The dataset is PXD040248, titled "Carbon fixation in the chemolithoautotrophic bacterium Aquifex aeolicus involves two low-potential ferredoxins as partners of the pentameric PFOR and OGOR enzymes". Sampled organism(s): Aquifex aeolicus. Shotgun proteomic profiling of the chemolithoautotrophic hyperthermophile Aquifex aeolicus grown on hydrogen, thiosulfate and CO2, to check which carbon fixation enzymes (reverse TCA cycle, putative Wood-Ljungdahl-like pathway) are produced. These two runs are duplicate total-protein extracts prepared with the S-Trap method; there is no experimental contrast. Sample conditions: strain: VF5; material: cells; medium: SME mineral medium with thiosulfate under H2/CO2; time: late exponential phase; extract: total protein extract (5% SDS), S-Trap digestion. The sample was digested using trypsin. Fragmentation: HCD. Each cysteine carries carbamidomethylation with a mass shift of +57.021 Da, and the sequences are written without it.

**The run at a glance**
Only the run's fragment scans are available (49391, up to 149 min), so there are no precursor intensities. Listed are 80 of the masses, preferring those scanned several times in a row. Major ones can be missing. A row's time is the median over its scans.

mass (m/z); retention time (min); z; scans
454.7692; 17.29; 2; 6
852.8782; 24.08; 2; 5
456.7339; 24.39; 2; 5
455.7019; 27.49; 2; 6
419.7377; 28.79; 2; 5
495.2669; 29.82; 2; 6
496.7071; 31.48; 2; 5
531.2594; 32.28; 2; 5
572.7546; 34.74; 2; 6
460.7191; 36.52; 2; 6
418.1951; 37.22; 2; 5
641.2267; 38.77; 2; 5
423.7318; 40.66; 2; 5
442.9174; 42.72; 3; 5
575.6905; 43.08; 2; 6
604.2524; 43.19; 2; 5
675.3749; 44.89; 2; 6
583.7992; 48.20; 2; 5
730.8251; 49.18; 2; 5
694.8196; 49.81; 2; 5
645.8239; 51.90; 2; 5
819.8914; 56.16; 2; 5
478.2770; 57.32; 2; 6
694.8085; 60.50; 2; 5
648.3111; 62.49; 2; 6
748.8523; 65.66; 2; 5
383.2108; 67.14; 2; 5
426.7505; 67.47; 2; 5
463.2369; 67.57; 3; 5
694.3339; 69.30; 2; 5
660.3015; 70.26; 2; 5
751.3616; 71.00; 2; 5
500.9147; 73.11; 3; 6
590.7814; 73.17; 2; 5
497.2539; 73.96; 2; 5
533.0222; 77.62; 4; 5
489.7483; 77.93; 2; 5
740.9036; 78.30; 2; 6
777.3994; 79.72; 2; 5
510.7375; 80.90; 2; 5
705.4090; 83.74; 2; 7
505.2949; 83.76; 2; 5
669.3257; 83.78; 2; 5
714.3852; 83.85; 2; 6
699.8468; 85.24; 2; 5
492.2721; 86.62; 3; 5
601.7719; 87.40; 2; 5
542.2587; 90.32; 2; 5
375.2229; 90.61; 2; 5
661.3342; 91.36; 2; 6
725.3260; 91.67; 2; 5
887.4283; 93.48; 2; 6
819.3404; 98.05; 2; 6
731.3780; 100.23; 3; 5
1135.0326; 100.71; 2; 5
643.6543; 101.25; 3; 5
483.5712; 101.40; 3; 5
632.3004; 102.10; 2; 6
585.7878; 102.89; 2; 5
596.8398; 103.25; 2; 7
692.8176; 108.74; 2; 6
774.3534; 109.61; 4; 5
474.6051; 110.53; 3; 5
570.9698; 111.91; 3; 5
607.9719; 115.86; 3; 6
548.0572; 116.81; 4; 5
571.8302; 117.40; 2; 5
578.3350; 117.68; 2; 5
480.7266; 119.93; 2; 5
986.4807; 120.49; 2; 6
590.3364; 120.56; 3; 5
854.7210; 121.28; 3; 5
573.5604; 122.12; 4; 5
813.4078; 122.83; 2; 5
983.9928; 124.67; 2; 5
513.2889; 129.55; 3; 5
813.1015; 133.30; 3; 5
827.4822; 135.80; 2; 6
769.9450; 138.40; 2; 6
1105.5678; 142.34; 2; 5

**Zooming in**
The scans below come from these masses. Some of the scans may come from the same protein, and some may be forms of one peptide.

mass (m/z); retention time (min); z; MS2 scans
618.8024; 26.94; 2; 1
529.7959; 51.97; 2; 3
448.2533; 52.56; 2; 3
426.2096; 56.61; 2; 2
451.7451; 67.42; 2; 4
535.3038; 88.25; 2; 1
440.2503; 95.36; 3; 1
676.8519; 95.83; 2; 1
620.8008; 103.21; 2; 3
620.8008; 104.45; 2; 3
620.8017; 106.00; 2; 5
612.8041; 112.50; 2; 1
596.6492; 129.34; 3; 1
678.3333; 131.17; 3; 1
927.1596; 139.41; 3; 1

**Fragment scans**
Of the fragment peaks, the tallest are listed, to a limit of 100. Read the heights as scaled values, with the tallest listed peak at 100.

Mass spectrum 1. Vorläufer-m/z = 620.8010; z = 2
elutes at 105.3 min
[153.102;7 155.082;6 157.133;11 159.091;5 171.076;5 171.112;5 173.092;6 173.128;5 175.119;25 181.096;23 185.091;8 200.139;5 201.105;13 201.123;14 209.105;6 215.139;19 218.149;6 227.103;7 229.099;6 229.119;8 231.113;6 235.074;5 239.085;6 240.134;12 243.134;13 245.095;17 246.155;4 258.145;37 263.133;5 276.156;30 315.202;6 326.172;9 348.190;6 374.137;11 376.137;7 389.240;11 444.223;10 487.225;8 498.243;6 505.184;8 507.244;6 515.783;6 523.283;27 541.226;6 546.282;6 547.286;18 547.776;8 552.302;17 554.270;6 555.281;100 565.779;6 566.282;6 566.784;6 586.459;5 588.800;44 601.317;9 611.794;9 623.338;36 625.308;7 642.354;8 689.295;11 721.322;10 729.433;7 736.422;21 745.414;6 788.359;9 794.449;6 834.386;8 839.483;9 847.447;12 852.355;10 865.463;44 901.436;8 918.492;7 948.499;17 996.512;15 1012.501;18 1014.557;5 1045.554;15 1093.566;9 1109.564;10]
Assignment: M[+15.9949]PMELAYIEK [0.65]; alternatively MPM[+15.9949]ELAYIEK [0.30]
The doubt is over which residue is modified.
From: Uncharacterized protein aq_616 (aq_616, O66868)
Peak annotations for the first candidate:
276.156,y2
389.240,y3
552.302,y4
623.338,y5
736.422,y6
865.463,y7
996.512,y8
1093.566,y9
547.286,y9++
245.095,b2
376.137,b3
505.184,b4
689.295,b6
852.355,b7
258.145,y2-H2O
847.447,y7-H2O
181.096,b2-CH4SO
788.359,b7-CH4SO
588.800,precursor-CH4SO++
611.794,precursor-H2O++
348.190,internal-LAY

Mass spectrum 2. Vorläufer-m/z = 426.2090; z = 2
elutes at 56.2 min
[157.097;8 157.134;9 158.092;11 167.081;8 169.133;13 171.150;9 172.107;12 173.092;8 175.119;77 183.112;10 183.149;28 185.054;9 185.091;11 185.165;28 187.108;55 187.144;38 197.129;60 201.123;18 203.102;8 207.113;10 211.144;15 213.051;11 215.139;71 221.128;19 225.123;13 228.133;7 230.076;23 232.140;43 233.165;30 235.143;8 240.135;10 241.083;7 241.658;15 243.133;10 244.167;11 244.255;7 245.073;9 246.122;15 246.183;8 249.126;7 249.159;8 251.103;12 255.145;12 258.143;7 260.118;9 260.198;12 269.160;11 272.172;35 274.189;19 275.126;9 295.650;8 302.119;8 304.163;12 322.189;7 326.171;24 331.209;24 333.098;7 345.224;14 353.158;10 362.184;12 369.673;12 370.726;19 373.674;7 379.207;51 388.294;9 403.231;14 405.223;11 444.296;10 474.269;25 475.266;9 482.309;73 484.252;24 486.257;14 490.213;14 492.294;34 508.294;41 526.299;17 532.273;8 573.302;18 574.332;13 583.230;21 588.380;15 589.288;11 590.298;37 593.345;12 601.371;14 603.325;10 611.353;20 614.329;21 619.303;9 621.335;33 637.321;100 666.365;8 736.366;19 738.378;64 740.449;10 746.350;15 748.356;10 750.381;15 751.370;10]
Assignment: none found

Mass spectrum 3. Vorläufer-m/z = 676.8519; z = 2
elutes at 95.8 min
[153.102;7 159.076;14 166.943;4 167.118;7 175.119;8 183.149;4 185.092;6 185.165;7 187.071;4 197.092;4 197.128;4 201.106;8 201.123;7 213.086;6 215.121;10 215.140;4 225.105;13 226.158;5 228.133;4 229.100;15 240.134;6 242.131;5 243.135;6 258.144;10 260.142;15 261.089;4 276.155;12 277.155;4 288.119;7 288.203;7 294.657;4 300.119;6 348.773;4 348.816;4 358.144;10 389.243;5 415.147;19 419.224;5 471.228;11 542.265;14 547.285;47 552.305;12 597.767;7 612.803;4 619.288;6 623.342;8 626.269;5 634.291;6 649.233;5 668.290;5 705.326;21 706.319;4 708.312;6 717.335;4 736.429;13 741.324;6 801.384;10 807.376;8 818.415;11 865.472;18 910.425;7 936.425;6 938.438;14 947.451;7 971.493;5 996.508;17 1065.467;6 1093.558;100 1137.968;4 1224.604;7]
Assignment: KMPMELAYIEK [0.99]
From: Uncharacterized protein aq_616 (aq_616, O66868)
Peak annotations:
276.155,y2
389.243,y3
552.305,y4
623.342,y5
736.429,y6
865.472,y7
996.508,y8
1093.558,y9
547.285,y9++
1224.604,y10
612.803,y10++
260.142,b2
258.144,y2-H2O
242.131,b2-H2O
947.451,b8-NH3
201.106,internal-MP-CO
215.140,internal-EL-CO
229.100,internal-MP
243.135,internal-EL
261.089,internal-ME
277.155,internal-YI
358.144,internal-PME
471.228,internal-PMEL
542.265,internal-PMELA
705.326,internal-PMELAY

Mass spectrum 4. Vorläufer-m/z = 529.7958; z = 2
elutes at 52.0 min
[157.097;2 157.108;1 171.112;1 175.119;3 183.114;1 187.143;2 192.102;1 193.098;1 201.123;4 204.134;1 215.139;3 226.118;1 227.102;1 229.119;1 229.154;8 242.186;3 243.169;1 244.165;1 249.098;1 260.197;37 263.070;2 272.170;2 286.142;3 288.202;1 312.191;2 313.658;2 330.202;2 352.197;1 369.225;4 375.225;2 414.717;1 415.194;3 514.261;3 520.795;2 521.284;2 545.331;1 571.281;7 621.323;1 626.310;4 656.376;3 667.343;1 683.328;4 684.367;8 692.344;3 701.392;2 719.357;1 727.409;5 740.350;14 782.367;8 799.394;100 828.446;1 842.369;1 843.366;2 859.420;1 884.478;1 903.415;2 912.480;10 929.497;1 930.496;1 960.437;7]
Assignment: REEVGLDIK [0.99]
From: Uncharacterized protein aq_616 (aq_616, O66868)
Peak annotations:
260.197,y2
375.225,y3
545.331,y5
415.194,b3
514.261,b4
571.281,b5
286.142,b5++
684.367,b6
799.394,b7
912.480,b8
242.186,y2-H2O
243.169,y2-NH3
884.478,y8-H2O
667.343,b6-NH3
782.367,b7-NH3
656.376,a6
520.795,precursor-H2O++
521.284,precursor-NH3++
157.097,internal-VG
171.112,internal-GL
201.123,internal-EV-CO
229.119,internal-EV

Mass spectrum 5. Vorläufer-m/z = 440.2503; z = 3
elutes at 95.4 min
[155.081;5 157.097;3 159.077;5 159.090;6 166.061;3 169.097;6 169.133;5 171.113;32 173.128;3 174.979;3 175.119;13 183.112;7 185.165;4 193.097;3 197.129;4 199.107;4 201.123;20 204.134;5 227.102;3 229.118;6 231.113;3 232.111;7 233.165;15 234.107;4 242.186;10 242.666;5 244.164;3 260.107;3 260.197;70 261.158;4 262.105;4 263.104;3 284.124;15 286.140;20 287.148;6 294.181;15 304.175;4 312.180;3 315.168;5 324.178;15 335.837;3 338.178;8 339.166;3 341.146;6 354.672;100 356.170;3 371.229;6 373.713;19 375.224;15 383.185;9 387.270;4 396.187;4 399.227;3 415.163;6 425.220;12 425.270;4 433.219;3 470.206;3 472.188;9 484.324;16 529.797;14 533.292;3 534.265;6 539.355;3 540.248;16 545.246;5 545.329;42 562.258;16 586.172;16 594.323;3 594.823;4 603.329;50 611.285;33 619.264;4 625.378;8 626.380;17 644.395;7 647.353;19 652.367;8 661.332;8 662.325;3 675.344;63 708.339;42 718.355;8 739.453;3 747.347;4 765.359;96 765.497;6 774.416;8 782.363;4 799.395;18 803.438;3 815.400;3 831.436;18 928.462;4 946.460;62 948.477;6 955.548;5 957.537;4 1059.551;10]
Relative to scan 4, the neutral mass is about 260.15 Da heavier. The peaks in common include scan 4's y2, y3 and y5. Shifted by that mass: that scan's b3 to 675.344 (b5 here), b4 to 774.416 (b6 here), b5 to 831.436 (b7 here), b7 to 1059.551 (b9 here).
Assignment: LFREEVGLDIK [0.99]
From: Uncharacterized protein aq_616 (aq_616, O66868)
Peak annotations:
260.197,y2
375.224,y3
545.329,y5
644.395,y6
529.797,y9++
603.329,y10++
261.158,b2
675.344,b5
338.178,b5++
774.416,b6
831.436,b7
1059.551,b9
242.186,y2-H2O
626.380,y6-H2O
594.323,y10-H2O++
594.823,y10-NH3++
233.165,a2
647.353,a5
803.438,a7
286.140,internal-EVG
399.227,internal-EVGL
433.219,internal-FRE
562.258,internal-FREE

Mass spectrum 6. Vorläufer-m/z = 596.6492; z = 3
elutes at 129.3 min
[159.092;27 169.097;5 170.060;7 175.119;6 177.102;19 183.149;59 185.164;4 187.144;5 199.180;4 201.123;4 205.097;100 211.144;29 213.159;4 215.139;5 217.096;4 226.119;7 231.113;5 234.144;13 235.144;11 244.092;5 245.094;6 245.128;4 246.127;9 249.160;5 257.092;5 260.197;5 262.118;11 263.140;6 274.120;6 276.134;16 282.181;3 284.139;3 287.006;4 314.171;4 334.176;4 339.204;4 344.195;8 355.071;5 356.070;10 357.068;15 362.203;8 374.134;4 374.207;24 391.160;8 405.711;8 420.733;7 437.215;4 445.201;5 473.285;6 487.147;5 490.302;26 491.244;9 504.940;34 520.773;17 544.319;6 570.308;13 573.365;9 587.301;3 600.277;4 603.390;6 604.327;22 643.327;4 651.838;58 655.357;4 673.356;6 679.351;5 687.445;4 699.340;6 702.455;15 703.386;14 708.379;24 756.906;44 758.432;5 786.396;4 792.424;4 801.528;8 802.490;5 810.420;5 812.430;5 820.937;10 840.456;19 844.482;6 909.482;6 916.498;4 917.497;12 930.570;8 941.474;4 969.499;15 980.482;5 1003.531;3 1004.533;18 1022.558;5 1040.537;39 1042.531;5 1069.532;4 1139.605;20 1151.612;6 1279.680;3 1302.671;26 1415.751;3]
Assignment: FGAPIYVAEHVLEQSK [0.99]
From: BFN domain-containing protein (aq_283, O66637)
Peak annotations:
234.144,y2
362.203,y3
491.244,y4
246.127,y4++
604.327,y5
840.456,y7
420.733,y7++
969.499,y8
1040.537,y9
520.773,y9++
1139.605,y10
570.308,y10++
1302.671,y11
651.838,y11++
1415.751,y12
708.379,y12++
756.906,y13++
504.940,y13+++
792.424,y14++
820.937,y15++
205.097,b2
276.134,b3
344.195,y3-H2O
587.301,y5-NH3
643.327,y11-NH3++
1279.680,b12-H2O
177.102,a2
169.097,internal-AP
183.149,internal-PI-CO
185.164,internal-VL-CO
211.144,internal-PI
213.159,internal-VL
226.119,internal-GAP
235.144,internal-YV-CO
263.140,internal-YV
282.181,internal-API
334.176,internal-YVA
339.204,internal-GAPI
374.207,internal-PIY
437.215,internal-VAEH
673.356,internal-PIYVAE
Probably mixed in: FNEVVIPFVK, 2+, precursor 596.34. Ions: b2 262.118, b3 391.160, y4 490.302, y5 603.390, y6 702.455, y7 801.528, y8 930.570

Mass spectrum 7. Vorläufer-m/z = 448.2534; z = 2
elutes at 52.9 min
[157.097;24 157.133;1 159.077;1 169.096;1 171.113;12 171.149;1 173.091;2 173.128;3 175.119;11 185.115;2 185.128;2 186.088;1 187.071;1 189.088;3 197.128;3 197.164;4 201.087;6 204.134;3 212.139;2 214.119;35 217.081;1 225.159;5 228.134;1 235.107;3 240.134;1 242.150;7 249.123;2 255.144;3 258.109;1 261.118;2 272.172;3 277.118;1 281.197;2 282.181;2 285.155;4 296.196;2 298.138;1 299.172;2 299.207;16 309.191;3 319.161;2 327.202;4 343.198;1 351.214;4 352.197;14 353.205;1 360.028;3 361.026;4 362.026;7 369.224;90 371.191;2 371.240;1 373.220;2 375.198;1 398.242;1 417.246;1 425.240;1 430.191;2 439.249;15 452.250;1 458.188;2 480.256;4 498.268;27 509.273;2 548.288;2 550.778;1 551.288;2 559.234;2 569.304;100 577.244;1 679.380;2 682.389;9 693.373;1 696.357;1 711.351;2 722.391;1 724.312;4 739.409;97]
Assignment: LQGVEPPR [0.99]
From: BFN domain-containing protein (aq_283, O66637)
Peak annotations:
175.119,y1
272.172,y2
369.224,y3
498.268,y4
242.150,b2
299.172,b3
398.242,b4
255.144,y2-NH3
351.214,y3-H2O
352.197,y3-NH3
480.256,y4-H2O
509.273,b5-H2O
439.249,precursor-H2O++
285.155,internal-QGV

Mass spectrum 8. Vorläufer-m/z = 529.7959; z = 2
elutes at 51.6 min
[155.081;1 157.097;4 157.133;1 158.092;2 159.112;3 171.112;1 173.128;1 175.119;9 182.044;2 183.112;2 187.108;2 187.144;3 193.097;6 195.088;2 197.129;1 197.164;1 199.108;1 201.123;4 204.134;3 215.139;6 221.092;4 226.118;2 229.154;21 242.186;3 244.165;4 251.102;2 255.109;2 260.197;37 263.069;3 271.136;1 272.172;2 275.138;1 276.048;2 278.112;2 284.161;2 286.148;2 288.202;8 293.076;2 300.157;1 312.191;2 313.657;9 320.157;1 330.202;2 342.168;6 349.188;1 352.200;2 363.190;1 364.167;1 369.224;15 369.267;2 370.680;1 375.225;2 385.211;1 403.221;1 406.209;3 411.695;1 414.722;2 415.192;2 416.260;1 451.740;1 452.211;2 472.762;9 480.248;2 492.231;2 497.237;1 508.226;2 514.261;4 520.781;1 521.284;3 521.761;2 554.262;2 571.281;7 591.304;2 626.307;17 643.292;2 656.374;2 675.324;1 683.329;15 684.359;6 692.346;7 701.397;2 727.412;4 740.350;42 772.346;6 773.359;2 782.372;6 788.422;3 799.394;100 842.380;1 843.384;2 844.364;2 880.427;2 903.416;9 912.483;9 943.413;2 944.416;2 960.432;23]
Same precursor as scan 4 and at about the same time. Recurring here: that scan's b3, b4, b5, b6, b7, b8, y2 and y3.
Assignment: REEVGLDIK [0.99]
From: Uncharacterized protein aq_616 (aq_616, O66868)
Peak annotations:
260.197,y2
375.225,y3
451.740,y8++
286.148,b2
415.192,b3
514.261,b4
571.281,b5
684.359,b6
799.394,b7
912.483,b8
242.186,y2-H2O
497.237,b4-NH3
554.262,b5-NH3
782.372,b7-NH3
656.374,a6
520.781,precursor-H2O++
521.284,precursor-NH3++

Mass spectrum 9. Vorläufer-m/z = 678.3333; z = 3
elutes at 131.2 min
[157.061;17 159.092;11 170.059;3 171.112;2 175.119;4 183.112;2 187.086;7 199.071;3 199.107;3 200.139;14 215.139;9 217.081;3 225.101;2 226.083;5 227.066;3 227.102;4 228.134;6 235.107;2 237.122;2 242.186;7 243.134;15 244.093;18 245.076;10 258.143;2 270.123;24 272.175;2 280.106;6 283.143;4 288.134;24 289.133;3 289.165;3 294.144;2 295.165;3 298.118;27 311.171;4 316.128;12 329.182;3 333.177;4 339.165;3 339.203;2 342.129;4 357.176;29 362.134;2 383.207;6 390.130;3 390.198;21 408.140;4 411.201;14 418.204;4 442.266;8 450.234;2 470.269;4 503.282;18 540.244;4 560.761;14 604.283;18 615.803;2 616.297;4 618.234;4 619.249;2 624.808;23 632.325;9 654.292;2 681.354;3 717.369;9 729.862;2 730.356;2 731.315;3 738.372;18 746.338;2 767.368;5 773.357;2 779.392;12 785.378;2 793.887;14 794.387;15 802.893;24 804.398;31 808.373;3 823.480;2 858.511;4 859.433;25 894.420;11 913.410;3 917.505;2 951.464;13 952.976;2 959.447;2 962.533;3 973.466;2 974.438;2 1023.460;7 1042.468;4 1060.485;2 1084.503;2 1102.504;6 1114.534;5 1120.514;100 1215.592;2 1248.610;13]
Assignment: EWLENIKPEDFEIGGEK [0.99]
From: BFN domain-containing protein (aq_283, O66637)
Peak annotations:
333.177,y3
390.198,y4
503.282,y5
632.325,y6
779.392,y7
894.420,y8
1023.460,y9
1120.514,y10
560.761,y10++
1248.610,y11
624.808,y11++
681.354,y12++
738.372,y13++
802.893,y14++
859.433,y15++
316.128,b2
785.378,b6
258.143,y2-H2O
1102.504,y10-H2O
615.803,y11-H2O++
616.297,y11-NH3++
729.862,y13-NH3++
793.887,y14-H2O++
794.387,y14-NH3++
298.118,b2-H2O
411.201,b3-H2O
540.244,b4-H2O
654.292,b5-H2O
767.368,b6-H2O
288.134,a2
171.112,internal-IG
199.107,internal-PE-CO
200.139,internal-NI-CO
215.139,internal-LE-CO
217.081,internal-ED-CO
226.083,internal-EN-H2O
227.066,internal-ED-H2O
227.102,internal-PE
228.134,internal-NI
242.186,internal-IK
243.134,internal-LE
244.093,internal-EN
245.076,internal-ED
339.165,internal-LEN-H2O
342.129,internal-PED
357.176,internal-LEN
159.092,W immonium

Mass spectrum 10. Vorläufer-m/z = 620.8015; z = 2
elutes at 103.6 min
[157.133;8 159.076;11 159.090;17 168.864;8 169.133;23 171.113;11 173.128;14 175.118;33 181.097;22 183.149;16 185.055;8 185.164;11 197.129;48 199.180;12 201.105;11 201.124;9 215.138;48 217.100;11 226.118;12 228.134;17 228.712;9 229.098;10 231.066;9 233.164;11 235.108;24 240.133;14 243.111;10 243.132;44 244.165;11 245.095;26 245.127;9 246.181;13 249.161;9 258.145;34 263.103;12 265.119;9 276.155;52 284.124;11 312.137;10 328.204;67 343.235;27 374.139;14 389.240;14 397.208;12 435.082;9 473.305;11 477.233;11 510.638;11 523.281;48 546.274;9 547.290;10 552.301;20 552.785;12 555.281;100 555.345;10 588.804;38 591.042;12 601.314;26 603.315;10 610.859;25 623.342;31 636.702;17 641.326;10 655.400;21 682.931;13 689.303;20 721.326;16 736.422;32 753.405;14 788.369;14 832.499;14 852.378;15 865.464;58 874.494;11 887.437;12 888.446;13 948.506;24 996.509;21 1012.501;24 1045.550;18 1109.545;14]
Against scan 3, this peptide measures about 112.10 Da lighter. The peaks in common include that scan's y2, y3, y4, y5, y6 and y7.
Assignment: MPM[+15.9949]ELAYIEK [0.90]; alternatively M[+15.9949]PMELAYIEK [0.10]
The doubt is over which residue is modified.
From: Uncharacterized protein aq_616 (aq_616, O66868)
Peak annotations for the first candidate:
276.155,y2
389.240,y3
552.301,y4
623.342,y5
736.422,y6
865.464,y7
1012.501,y8
1109.545,y9
555.281,y9++
229.098,b2
689.303,b6
258.145,y2-H2O
948.506,y8-CH4SO
1045.550,y9-CH4SO
523.281,y9-CH4SO++
546.274,y9-H2O++
312.137,b3-CH4SO
788.369,b7-CH4SO
201.105,a2
588.804,precursor-CH4SO++
374.139,internal-PM[+15.9949]E
477.233,internal-ELAY
721.326,internal-PM[+15.9949]ELAY

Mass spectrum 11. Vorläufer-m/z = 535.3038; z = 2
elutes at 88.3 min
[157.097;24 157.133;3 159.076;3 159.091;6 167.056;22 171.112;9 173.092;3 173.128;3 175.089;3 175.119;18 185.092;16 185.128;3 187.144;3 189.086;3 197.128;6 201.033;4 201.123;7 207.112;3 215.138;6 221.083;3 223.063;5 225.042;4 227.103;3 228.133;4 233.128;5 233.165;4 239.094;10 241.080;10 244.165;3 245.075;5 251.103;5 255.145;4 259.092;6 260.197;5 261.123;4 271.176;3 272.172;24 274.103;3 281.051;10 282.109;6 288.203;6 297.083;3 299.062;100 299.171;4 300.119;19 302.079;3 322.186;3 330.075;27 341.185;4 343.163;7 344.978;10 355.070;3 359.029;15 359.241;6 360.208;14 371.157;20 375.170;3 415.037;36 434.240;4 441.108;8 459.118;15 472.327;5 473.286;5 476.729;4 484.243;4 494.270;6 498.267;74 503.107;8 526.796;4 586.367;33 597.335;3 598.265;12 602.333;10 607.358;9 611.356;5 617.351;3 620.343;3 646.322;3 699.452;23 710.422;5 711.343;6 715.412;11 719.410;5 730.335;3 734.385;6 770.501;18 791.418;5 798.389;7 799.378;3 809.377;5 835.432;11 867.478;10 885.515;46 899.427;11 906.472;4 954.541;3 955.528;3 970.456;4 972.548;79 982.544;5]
Assignment: PSDAINLALR [0.99]
From: BFN domain-containing protein (aq_283, O66637)
Peak annotations:
175.119,y1
288.203,y2
359.241,y3
472.327,y4
586.367,y5
699.452,y6
885.515,y8
972.548,y9
185.092,b2
300.119,b3
371.157,b4
484.243,b5
271.176,y2-NH3
954.541,y9-H2O
955.528,y9-NH3
282.109,b3-H2O
157.097,a2
343.163,a4
526.796,precursor-NH3++
274.103,internal-SDA
299.171,internal-AIN

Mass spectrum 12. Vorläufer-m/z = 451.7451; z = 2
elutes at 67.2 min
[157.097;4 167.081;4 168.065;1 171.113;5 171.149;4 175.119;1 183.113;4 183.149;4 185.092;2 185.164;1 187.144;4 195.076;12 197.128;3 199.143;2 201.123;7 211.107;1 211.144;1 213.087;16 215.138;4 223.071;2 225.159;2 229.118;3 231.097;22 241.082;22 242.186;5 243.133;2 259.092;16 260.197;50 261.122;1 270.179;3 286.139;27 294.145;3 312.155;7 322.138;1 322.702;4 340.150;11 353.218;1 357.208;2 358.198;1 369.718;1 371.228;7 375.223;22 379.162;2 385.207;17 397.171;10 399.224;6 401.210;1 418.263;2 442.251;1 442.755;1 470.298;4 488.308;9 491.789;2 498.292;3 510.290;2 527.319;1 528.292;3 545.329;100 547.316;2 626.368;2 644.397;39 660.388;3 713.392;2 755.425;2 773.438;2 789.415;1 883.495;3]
Compared with scan 4, this peptide measures about 156.10 Da lighter. Shared peaks include that scan's y2, y3 and y5. Moved by the same mass: that scan's b3 to 259.092 (b2 here).
Assignment: EEVGLDIK [0.99]
From: Uncharacterized protein aq_616 (aq_616, O66868)
Peak annotations:
260.197,y2
375.223,y3
488.308,y4
545.329,y5
644.397,y6
322.702,y6++
773.438,y7
259.092,b2
242.186,y2-H2O
358.198,y3-NH3
470.298,y4-H2O
527.319,y5-H2O
755.425,y7-H2O
241.082,b2-H2O
340.150,b3-H2O
397.171,b4-H2O
231.097,a2
157.097,internal-VG
171.113,internal-GL
201.123,internal-EV-CO
211.107,internal-EV-H2O
229.118,internal-EV
270.179,internal-VGL
286.139,internal-EVG
385.207,internal-VGLD
399.224,internal-EVGL

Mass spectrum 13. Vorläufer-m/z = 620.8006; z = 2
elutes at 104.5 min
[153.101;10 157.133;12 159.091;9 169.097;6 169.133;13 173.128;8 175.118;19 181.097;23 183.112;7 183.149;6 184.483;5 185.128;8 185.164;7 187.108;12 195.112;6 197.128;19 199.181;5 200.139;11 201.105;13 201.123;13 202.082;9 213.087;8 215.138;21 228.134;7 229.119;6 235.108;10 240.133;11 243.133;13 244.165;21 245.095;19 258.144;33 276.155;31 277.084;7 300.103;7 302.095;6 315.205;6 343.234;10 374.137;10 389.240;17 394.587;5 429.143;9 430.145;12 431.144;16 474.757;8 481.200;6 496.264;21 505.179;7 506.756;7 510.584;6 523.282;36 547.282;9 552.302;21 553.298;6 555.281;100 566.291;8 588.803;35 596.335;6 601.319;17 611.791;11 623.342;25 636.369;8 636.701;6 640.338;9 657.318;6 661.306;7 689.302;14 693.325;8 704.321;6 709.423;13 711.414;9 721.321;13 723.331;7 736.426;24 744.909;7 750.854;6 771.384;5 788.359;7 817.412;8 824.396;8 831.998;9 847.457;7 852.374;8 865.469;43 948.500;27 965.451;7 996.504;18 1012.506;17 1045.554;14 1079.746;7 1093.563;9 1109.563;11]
The same precursor as scan 10. A modification may sit on another residue here, which would move the fragments between the two sites. The peaks in common include that scan's b6, y2, y3, y4, y5, y6 and y7.
Assignment: M[+15.9949]PMELAYIEK [0.55]; alternatively MPM[+15.9949]ELAYIEK [0.45]
The doubt is over which residue is modified.
From: Uncharacterized protein aq_616 (aq_616, O66868)
Peak annotations for the first candidate:
276.155,y2
389.240,y3
552.302,y4
623.342,y5
736.426,y6
865.469,y7
996.504,y8
1093.563,y9
547.282,y9++
245.095,b2
505.179,b4
689.302,b6
965.451,b8
258.144,y2-H2O
847.457,y7-H2O
181.097,b2-CH4SO
661.306,a6
588.803,precursor-CH4SO++

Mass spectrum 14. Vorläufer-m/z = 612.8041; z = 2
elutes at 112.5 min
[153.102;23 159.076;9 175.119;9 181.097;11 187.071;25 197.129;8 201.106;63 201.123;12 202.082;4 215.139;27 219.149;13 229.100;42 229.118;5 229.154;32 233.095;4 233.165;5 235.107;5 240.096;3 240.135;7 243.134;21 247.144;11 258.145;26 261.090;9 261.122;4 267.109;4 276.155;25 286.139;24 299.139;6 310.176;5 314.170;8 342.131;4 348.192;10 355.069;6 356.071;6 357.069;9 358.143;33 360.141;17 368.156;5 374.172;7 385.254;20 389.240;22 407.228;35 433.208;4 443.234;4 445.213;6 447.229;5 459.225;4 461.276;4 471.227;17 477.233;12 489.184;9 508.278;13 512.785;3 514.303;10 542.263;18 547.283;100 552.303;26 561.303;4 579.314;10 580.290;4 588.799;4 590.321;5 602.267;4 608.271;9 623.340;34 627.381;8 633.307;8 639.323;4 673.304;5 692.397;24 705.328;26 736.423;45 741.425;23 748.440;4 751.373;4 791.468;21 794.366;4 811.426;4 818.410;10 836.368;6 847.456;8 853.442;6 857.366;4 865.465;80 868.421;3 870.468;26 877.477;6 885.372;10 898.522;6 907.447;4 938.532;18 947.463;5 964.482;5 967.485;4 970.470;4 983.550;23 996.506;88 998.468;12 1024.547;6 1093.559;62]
Compared with scan 10, this peptide measures about 15.99 Da lighter. Recurring here: scan 10's b2, y2, y3, y4, y5, y6 and y7. Moved by the same mass, divided by the ion's charge: scan 10's b6 to 673.304, y8 to 996.506, y9 to 1093.559, y9++ to 547.283.
Assignment: MPMELAYIEK [0.99]
From: Uncharacterized protein aq_616 (aq_616, O66868)
Peak annotations:
276.155,y2
389.240,y3
552.303,y4
623.340,y5
736.423,y6
865.465,y7
996.506,y8
1093.559,y9
547.283,y9++
229.100,b2
360.141,b3
489.184,b4
602.267,b5
673.304,b6
836.368,b7
258.145,y2-H2O
847.456,y7-H2O
342.131,b3-H2O
201.106,a2
233.095,internal-ME-CO
235.107,internal-AY
261.090,internal-ME
314.170,internal-ELA
348.192,internal-LAY
358.143,internal-PME
374.172,internal-MEL
445.213,internal-MELA
461.276,internal-LAYI
471.227,internal-PMEL
477.233,internal-ELAY
542.263,internal-PMELA
705.328,internal-PMELAY
Probably mixed in: EILENLEPIR, 2+, precursor 613.34. Ions: y1 175.119, b2 243.134, y3 385.254, y5 627.381, y6 741.425, y7 870.468, y8 983.550

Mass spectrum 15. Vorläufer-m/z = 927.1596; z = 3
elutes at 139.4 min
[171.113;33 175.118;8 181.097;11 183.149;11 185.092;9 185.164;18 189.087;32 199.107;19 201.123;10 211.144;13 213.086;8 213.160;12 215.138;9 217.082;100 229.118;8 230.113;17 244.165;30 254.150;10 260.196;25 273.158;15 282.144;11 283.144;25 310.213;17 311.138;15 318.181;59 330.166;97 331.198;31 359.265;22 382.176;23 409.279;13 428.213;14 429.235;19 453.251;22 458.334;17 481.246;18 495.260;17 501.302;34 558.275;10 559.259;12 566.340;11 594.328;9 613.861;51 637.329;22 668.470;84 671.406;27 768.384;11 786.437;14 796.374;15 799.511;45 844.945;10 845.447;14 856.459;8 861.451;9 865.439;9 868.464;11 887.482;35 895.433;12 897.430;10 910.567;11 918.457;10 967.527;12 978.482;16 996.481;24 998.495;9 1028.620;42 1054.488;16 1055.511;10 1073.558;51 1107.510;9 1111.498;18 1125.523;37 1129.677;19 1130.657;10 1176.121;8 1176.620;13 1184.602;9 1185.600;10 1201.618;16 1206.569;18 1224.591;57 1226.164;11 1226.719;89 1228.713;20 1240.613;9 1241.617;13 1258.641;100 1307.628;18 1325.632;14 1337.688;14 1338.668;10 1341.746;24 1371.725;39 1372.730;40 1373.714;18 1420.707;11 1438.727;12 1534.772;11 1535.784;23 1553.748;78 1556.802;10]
Assignment: SELVEMEVHGITLDPTTQMPIVVLK [0.99]
From: BFN domain-containing protein (aq_283, O66637)
Peak annotations:
260.196,y2
359.265,y3
458.334,y4
668.470,y6
799.511,y7
1028.620,y9
1226.719,y11
613.861,y11++
1341.746,y12
1176.121,y21++
217.082,b2
330.166,b3
429.235,b4
558.275,b5
1054.488,b9
1111.498,b10
1224.591,b11
1325.632,b12
1438.727,b13
1553.748,b14
1307.628,b12-H2O
1420.707,b13-H2O
189.087,a2
181.097,internal-PT-H2O
183.149,internal-PI-CO
185.092,internal-DP-CO
185.164,internal-LV-CO
199.107,internal-PT
201.123,internal-VE-CO
211.144,internal-PI
213.086,internal-DP
213.160,internal-LV
215.138,internal-IT
229.118,internal-VE
230.113,internal-TQ
310.213,internal-PIV
409.279,internal-PIVV
428.213,internal-PTTQ
1176.620,y21++ 13C
Probably mixed in: VAFYLGQWTDGIGLSPK, 2+, precursor 926.48. Ions: b2 171.113, y2 244.165, b3 318.181, y3 331.198, b4 481.246, y5 501.302, b5 594.328, y7 671.406, y8 786.437, y9 887.482, y10 1073.558, y11 1201.618, y12 1258.641, y13 1371.725

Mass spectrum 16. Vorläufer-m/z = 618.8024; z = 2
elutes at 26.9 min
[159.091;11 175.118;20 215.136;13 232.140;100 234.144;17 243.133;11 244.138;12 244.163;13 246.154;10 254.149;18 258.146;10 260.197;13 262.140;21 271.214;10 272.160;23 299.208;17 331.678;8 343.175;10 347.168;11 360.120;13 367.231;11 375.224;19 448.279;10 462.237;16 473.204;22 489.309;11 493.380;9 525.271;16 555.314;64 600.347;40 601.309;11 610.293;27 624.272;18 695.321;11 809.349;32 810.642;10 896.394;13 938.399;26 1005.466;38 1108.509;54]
Assignment: KGIENANYN[+0.9840]GR [0.99]
From: Uncharacterized protein aq_616 (aq_616, O66868)
Peak annotations:
175.118,y1
232.140,y2
347.168,y3
624.272,y5
695.321,y6
809.349,y7
938.399,y8
1108.509,y10
299.208,b3
1005.466,b9
525.271,b5-NH3
271.214,a3
610.293,precursor-NH3++
243.133,internal-IE

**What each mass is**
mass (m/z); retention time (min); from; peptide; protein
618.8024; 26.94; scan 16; KGIENANYN[+0.9840]GR; aq_616
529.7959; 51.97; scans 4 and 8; REEVGLDIK; aq_616
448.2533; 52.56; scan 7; LQGVEPPR; BFN domain-containing protein (O66637)
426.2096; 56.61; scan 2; unassigned; -
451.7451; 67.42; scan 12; EEVGLDIK; aq_616
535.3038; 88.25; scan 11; PSDAINLALR; BFN domain-containing protein (O66637)
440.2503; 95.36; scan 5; LFREEVGLDIK; aq_616
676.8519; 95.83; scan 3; KMPMELAYIEK; aq_616
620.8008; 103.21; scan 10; MPM[+15.9949]ELAYIEK (site uncertain); aq_616
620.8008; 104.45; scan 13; M[+15.9949]PMELAYIEK (site uncertain); aq_616
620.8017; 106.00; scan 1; M[+15.9949]PMELAYIEK (site uncertain); aq_616
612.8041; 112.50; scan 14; MPMELAYIEK; aq_616
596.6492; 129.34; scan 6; FGAPIYVAEHVLEQSK; BFN domain-containing protein (O66637)
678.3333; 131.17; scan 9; EWLENIKPEDFEIGGEK; BFN domain-containing protein (O66637)
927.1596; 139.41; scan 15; SELVEMEVHGITLDPTTQMPIVVLK; BFN domain-containing protein (O66637)

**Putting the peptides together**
- Scans 1, 3, 4, 5, 8, 10, 12, 13, 14 and 16: 6 peptides of Uncharacterized protein aq_616 (aq_616, O66868). These scans cover residues 11-32 and 55-65 of its 167 residues.
- Scans 6, 7, 9, 11 and 15: 5 peptides of BFN domain-containing protein (aq_283, O66637). These scans cover residues 2-26, 51-58, 108-133 and 148-164 of its 165 residues.